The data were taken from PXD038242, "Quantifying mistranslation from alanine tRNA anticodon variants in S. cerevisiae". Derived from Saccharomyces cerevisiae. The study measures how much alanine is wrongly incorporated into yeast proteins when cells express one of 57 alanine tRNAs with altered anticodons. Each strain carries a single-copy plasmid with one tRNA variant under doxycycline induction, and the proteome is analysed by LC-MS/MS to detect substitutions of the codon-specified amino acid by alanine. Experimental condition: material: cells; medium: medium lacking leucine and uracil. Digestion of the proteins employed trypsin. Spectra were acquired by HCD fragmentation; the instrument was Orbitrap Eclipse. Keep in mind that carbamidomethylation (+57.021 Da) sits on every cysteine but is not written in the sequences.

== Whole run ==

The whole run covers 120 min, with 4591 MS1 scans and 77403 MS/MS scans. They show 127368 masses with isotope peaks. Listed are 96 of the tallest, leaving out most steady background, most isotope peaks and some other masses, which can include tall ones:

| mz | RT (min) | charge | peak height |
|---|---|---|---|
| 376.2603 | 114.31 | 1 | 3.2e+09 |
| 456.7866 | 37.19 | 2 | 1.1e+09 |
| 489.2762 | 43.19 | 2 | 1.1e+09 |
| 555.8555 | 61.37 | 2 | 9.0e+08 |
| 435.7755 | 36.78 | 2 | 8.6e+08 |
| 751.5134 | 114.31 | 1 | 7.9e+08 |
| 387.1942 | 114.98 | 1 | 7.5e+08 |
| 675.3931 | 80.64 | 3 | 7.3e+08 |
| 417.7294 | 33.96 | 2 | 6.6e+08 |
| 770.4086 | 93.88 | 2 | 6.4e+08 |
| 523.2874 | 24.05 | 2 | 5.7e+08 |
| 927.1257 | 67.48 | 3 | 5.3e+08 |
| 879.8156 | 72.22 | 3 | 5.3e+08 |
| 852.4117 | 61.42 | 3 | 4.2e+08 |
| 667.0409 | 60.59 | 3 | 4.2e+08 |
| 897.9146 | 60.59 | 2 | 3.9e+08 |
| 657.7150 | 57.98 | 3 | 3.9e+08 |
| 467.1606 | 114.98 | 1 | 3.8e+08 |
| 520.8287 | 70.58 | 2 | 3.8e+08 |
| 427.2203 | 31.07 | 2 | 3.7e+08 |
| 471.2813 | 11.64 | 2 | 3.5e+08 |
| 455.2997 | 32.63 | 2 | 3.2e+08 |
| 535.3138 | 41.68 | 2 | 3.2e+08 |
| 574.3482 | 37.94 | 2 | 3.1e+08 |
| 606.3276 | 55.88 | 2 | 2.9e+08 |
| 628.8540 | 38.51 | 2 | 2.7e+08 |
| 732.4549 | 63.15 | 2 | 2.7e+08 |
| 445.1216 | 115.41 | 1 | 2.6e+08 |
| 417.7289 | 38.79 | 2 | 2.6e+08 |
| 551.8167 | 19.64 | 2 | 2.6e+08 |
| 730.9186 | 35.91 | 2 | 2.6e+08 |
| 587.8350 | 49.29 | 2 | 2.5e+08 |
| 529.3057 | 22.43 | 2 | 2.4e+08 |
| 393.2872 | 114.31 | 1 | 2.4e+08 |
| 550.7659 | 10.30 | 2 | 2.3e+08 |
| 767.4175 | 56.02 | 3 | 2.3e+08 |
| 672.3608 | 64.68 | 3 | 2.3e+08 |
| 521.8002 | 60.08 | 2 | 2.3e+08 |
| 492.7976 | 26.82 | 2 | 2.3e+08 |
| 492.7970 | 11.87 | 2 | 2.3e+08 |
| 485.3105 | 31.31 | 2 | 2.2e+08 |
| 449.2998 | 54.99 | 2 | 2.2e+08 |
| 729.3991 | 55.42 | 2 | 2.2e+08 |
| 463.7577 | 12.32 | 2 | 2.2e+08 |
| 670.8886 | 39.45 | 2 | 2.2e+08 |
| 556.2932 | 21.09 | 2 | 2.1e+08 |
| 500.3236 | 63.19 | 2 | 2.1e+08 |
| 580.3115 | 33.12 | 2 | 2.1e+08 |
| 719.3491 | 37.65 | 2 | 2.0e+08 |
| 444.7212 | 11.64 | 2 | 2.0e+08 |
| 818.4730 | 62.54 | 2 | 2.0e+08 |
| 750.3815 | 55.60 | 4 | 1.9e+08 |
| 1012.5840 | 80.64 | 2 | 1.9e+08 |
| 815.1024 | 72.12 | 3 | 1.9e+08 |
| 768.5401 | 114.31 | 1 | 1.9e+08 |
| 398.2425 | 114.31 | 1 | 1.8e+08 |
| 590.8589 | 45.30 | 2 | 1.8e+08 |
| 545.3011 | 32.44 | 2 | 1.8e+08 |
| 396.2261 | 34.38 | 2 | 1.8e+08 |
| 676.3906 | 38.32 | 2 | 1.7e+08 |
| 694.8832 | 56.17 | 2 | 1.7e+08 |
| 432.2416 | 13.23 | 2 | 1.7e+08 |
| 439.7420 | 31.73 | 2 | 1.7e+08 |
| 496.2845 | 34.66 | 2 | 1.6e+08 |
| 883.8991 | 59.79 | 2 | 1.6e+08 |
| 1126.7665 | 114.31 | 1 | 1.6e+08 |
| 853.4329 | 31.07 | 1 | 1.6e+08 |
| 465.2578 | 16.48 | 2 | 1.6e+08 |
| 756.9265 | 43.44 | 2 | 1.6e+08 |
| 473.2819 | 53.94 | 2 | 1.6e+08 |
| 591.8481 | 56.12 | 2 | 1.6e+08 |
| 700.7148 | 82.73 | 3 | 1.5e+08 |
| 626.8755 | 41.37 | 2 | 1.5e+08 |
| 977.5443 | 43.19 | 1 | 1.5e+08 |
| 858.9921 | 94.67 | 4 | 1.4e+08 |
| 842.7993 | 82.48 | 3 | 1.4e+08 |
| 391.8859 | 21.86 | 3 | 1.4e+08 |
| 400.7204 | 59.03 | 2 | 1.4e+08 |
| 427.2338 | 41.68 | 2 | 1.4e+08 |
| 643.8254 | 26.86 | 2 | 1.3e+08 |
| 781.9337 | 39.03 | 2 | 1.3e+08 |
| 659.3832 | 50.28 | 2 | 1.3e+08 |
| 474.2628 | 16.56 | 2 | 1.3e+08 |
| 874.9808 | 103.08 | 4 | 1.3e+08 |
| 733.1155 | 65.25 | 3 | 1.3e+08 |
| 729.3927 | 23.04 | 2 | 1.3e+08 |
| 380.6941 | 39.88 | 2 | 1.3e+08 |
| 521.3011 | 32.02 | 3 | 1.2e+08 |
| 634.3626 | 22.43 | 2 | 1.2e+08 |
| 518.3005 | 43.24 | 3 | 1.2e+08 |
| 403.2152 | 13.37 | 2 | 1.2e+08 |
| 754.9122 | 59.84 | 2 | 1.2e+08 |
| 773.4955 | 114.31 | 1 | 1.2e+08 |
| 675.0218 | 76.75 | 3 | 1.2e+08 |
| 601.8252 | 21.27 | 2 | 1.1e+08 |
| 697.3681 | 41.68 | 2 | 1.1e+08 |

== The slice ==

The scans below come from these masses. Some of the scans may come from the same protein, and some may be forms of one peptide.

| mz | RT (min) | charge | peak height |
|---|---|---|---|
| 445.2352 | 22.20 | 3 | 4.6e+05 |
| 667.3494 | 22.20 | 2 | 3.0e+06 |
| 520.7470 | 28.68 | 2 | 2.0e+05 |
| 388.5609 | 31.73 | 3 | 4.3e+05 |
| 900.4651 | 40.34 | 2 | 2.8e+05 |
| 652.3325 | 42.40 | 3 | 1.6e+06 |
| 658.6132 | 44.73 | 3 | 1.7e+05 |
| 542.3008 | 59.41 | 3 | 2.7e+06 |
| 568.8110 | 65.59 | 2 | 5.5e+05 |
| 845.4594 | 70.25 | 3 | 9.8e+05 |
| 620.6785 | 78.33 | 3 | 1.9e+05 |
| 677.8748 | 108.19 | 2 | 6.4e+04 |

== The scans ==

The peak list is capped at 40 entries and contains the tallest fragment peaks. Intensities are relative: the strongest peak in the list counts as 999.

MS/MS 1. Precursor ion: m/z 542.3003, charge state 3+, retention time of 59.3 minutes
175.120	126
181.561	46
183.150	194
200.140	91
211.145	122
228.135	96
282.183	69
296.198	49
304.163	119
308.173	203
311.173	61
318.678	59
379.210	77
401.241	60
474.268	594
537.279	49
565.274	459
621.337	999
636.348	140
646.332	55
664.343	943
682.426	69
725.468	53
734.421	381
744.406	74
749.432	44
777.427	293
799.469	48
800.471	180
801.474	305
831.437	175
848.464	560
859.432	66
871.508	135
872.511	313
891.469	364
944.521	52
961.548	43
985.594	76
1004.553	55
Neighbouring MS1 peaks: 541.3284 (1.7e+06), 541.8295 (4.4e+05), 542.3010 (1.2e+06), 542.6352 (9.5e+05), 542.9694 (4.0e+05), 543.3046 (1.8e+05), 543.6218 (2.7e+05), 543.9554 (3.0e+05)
Annotation:
y1: 175.120
y2: 304.163
y3: 474.268
y4: 621.337
y4++: 311.173
y5: 734.421
y6: 848.464
y7: 961.548
b2: 308.173
b3: 379.210
b5: 565.274
b6: 664.343
b7: 777.427
b8: 891.469
b9: 1004.553
y6-NH3: 831.437
y7-NH3: 944.521
b6-H2O: 646.332
a5: 537.279
a6: 636.348
a7: 749.432
int(LN-CO): 200.140
int(LN): 228.135
Sequence: K(ac)HAGEVLNLFK(ac)ER (90%)
From: Multisite-specific tRNA:(cytosine-C(5))-methyltransferase (NCL1, P38205)

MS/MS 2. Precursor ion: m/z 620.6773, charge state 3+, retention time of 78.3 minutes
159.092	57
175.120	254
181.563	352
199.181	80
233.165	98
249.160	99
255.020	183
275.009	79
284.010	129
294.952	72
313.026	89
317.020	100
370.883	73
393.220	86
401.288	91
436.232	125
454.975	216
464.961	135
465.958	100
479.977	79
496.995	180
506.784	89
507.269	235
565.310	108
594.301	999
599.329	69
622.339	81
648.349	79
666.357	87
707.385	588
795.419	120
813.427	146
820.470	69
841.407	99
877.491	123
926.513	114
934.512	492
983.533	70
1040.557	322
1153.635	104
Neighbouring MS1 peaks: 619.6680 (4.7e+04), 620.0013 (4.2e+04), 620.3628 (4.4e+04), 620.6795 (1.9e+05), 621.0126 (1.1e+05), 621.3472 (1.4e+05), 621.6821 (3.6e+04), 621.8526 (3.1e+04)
Annotation:
y1: 175.120
y3: 436.232
y4: 507.269
y5: 594.301
y6: 707.385
y7: 820.470
y8: 877.491
y9: 934.512
b4: 565.310
b5: 666.357
b6: 813.427
b7: 926.513
b8: 983.533
b9: 1040.557
b10: 1153.635
b6-H2O: 795.419
Sequence: SK(ac)HK(ac)TFIGGIISAFNR (90%)
From: Sec sixty-one protein homolog (SSH1, P38353)

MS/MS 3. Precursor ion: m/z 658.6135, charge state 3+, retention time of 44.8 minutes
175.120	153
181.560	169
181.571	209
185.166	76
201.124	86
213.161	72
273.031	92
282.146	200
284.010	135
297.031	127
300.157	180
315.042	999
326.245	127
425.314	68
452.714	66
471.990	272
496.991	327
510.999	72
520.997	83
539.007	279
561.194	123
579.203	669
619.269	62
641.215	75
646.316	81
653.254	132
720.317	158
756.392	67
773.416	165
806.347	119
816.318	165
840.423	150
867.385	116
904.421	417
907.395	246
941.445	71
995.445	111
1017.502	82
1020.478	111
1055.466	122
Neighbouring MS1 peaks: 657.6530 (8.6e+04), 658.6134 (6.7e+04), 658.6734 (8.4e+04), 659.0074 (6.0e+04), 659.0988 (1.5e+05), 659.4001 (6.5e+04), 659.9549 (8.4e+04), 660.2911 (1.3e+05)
Annotation:
y1: 175.120
y5: 619.269
y6: 720.317
y7: 867.385
y9: 995.445
b5: 653.254
b6: 816.318
Sequence: HDDK(ac)DYYGAFTDEEAR (85%)
From: Nicotinamide riboside transporter 1 (NRT1, Q08485) (or a close relative)

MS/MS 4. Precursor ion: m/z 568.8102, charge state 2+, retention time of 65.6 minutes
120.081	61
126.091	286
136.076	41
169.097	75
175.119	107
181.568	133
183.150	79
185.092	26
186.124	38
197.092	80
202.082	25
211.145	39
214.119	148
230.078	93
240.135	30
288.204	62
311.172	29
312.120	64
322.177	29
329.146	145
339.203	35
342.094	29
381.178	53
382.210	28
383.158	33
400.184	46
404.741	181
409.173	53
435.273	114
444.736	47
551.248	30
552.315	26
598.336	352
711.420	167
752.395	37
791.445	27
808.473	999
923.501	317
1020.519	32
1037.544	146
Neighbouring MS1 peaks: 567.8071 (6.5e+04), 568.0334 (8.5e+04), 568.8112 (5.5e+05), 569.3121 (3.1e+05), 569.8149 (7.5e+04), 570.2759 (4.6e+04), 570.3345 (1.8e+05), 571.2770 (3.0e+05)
Annotation:
y1: 175.119
y2: 288.204
y3: 435.273
y4: 598.336
y5: 711.420
y6: 808.473
y6++: 404.741
y7: 923.501
y8: 1037.544
b2: 214.119
b3: 329.146
y6-NH3: 791.445
y8-NH3: 1020.519
b2-NH3: 197.092
b3-NH3: 312.120
b4-NH3: 409.173
a2: 186.124
int(PI-CO): 183.150
int(ND-CO): 202.082
int(PI): 211.145
int(ND): 230.078
imm. F: 120.081
imm. Y: 136.076
Sequence: VNDPIYFLR (99%)
From: Sec sixty-one protein homolog (SSH1, P38353)

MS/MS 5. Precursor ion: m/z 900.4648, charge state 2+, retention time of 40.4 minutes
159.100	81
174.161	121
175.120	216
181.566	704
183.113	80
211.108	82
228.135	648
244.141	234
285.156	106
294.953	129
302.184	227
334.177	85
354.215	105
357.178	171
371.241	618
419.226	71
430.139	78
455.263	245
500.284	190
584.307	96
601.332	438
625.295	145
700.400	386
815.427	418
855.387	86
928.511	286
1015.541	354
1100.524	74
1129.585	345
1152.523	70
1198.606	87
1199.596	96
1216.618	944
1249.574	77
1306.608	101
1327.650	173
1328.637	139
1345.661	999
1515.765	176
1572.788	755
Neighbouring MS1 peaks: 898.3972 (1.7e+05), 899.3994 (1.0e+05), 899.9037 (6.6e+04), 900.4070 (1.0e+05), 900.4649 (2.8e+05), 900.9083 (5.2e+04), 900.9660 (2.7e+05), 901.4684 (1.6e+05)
Annotation:
y1: 175.120
y3: 371.241
y4: 500.284
y5: 601.332
y6: 700.400
y7: 815.427
y8: 928.511
y9: 1015.541
y10: 1129.585
y11: 1216.618
y12: 1345.661
y13: 1515.765
y14: 1572.788
b2: 228.135
b3: 285.156
b4: 455.263
b5: 584.307
b10: 1100.524
b11: 1199.596
y3-NH3: 354.215
y11-H2O: 1198.606
y12-H2O: 1327.650
y12-NH3: 1328.637
b2-NH3: 211.108
b8-NH3: 855.387
int(GK(ac)E): 357.178
Sequence: GK(ac)GK(ac)ESNSLDVTEPVR (90%)
From: Trafficking protein particle complex III-specific subunit 85 (TRS85, P46944)

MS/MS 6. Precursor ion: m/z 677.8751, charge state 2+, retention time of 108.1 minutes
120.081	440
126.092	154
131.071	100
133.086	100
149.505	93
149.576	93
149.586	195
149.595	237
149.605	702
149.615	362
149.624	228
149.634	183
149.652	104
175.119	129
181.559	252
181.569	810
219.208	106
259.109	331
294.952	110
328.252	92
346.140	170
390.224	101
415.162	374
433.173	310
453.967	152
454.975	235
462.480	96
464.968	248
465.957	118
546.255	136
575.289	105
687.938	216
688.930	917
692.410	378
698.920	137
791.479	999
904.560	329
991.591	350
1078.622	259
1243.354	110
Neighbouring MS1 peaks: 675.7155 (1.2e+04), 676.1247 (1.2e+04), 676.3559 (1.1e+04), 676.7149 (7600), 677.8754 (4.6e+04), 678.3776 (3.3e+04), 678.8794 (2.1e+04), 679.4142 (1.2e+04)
Annotation:
y1: 175.119
y5: 692.410
y6: 791.479
y7: 904.560
y8: 991.591
y9: 1078.622
b2-H2O: 259.109
b3-H2O: 346.140
b4-H2O: 433.173
b5-H2O: 546.255
imm. F: 120.081
imm. K(ac)-NH3: 126.092
Sequence: (ac)-SFSSIVSK(ac)FLR (99%)
From: Nicotinamide riboside transporter 1 (NRT1, Q08485)

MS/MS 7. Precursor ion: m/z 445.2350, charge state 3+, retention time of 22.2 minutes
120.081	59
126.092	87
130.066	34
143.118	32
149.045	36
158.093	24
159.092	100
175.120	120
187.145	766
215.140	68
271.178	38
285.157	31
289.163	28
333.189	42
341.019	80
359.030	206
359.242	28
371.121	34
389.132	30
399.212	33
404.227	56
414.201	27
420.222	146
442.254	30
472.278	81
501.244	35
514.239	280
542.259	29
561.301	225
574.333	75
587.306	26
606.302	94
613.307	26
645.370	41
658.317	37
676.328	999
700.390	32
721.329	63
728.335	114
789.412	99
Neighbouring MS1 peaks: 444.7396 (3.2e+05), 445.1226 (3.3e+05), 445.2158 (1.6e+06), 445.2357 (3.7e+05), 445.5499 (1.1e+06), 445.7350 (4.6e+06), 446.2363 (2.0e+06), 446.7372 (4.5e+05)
Annotation:
y1: 175.120
y3: 404.227
y4: 574.333
y5: 645.370
b2: 285.157
b3: 414.201
b4: 542.259
y1-NH3: 158.093
a1: 143.118
imm. F: 120.081
imm. K(ac)-NH3: 126.092
Sequence: K(ac)NEQFAK(ac)TQR (40%)
From: Multisite-specific tRNA:(cytosine-C(5))-methyltransferase (NCL1, P38205), if the peptide is right

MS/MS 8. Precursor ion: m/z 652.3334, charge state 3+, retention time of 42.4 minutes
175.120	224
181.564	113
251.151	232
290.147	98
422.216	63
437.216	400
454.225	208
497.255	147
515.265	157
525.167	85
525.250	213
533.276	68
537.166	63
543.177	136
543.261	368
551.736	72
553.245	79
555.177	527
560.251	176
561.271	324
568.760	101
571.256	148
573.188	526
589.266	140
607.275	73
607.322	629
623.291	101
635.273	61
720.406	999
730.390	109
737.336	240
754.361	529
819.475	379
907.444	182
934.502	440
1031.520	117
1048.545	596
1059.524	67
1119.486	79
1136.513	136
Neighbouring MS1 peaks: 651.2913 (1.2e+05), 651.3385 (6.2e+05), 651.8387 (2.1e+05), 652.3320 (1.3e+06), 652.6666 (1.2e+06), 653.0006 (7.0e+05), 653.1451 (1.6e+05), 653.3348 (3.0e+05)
Annotation:
y1: 175.120
y2: 290.147
y3: 437.216
y4: 607.322
y5: 720.406
y6: 819.475
y7: 934.502
y8: 1048.545
b2: 251.151
b4: 422.216
b6: 623.291
b7: 737.336
b8: 907.444
b8++: 454.225
b10: 1136.513
b10++: 568.760
y8-NH3: 1031.520
b10-NH3: 1119.486
b10-NH3++: 560.251
Sequence: LHGNSNNK(ac)NDVLK(ac)FDR (90%)
From: Multisite-specific tRNA:(cytosine-C(5))-methyltransferase (NCL1, P38205)

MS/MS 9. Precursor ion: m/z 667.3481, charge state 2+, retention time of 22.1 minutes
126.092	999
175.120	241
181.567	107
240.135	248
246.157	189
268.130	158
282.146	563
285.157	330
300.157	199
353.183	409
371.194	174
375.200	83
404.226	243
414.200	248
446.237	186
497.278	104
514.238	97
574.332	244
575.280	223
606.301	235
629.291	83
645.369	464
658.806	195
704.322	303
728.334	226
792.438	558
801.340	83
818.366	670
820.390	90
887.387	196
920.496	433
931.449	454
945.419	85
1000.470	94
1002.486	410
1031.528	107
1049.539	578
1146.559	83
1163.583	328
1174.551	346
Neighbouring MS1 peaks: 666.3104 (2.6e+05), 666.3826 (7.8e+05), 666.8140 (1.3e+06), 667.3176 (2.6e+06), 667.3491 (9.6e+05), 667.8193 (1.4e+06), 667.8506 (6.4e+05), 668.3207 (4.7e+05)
Annotation:
y1: 175.120
y3: 404.226
y4: 574.332
y5: 645.369
y6: 792.438
y7: 920.496
y8: 1049.539
y9: 1163.583
b2: 285.157
b3: 414.200
b8: 1031.528
y9-NH3: 1146.559
b2-NH3: 268.130
imm. K(ac)-NH3: 126.092
Sequence: K(ac)NEQFAK(ac)TQR (90%)
From: Multisite-specific tRNA:(cytosine-C(5))-methyltransferase (NCL1, P38205)

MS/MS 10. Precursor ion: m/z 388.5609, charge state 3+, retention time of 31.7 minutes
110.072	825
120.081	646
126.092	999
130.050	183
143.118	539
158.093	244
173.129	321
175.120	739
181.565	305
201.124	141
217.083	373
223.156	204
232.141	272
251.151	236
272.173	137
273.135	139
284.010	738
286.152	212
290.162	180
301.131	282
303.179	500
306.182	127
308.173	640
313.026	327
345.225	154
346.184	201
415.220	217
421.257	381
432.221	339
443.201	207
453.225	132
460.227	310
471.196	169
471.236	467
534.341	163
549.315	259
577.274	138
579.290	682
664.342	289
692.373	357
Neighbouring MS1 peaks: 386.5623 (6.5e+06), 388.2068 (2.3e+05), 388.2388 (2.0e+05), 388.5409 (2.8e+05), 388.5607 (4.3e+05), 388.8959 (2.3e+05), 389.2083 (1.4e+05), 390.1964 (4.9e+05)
Annotation:
y1: 175.120
y2: 232.141
y3: 346.184
y4: 460.227
b3: 308.173
b4: 421.257
b5: 534.341
y1-NH3: 158.093
y4-NH3: 443.201
b3-H2O: 290.162
a2: 143.118
imm. H: 110.072
imm. K(ac)-NH3: 126.092
Sequence: GLHLLK(ac)NNGR (99%)
From: Multisite-specific tRNA:(cytosine-C(5))-methyltransferase (NCL1, P38205)

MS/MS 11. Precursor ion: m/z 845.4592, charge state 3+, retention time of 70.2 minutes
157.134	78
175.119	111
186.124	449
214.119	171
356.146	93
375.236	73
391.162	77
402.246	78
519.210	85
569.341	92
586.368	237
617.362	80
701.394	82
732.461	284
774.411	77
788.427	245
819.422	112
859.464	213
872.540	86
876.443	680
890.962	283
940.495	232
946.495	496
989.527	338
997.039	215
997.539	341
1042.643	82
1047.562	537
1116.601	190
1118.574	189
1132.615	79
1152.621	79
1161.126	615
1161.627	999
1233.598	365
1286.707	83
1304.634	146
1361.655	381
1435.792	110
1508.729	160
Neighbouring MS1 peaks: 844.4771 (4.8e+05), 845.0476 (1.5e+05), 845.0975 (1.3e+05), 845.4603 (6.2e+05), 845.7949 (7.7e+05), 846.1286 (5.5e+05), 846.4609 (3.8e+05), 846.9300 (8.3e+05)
Annotation: no assignments
Sequence: unidentified

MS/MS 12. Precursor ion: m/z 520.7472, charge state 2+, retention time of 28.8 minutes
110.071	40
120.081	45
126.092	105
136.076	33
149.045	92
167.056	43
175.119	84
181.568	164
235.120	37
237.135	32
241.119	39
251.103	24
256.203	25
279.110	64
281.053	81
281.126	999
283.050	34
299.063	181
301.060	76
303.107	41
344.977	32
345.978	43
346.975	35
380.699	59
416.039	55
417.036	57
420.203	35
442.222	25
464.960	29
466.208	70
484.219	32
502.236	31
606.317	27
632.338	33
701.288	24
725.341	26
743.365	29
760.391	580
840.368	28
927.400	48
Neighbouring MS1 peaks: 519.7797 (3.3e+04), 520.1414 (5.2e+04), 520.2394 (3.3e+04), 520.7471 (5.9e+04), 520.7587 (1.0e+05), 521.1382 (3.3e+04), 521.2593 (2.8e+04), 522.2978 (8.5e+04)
Annotation:
y1: 175.119
y5: 725.341
y6: 840.368
y7: 927.400
imm. Y: 136.076
Sequence: LSDCYNLR (90%)
From: Trafficking protein particle complex III-specific subunit 85 (TRS85, P46944)

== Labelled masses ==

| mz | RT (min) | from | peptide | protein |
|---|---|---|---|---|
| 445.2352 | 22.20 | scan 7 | K(ac)NEQFAK(ac)TQR (only a guess) | NCL1, if the peptide is right |
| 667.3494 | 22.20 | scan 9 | K(ac)NEQFAK(ac)TQR | NCL1 |
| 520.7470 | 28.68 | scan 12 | LSDCYNLR | TRS85 |
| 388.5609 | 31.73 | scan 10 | GLHLLK(ac)NNGR | NCL1 |
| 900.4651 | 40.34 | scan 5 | GK(ac)GK(ac)ESNSLDVTEPVR | TRS85 |
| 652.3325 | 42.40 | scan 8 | LHGNSNNK(ac)NDVLK(ac)FDR | NCL1 |
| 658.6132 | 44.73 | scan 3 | HDDK(ac)DYYGAFTDEEAR | NRT1 (or a close relative) |
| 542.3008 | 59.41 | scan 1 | K(ac)HAGEVLNLFK(ac)ER | NCL1 |
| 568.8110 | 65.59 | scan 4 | VNDPIYFLR | SSH1 |
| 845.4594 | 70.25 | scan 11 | no label | - |
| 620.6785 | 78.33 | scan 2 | SK(ac)HK(ac)TFIGGIISAFNR | SSH1 |
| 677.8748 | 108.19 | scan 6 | (ac)-SFSSIVSK(ac)FLR | NRT1 |

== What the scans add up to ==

- Scans 1, 8, 9 and 10: 4 peptides of Multisite-specific tRNA:(cytosine-C(5))-methyltransferase (NCL1, P38205). These scans cover residues 74-86, 127-136, 238-253 and 295-304 of its 684 residues. Scan 7 may belong here too.
- Scans 2 and 4: 2 peptides of Sec sixty-one protein homolog (SSH1, P38353). These scans cover residues 61-69 and 226-241 of its 490 residues.
- Scans 3 and 6: 2 peptides of Nicotinamide riboside transporter 1 (NRT1, Q08485). These scans cover residues 2-12 and 510-525 of its 598 residues. 1 of the peptides could also come from a close relative.
- Scans 5 and 12: 2 peptides of Trafficking protein particle complex III-specific subunit 85 (TRS85, P46944). These scans cover residues 499-514 and 566-573 of its 698 residues.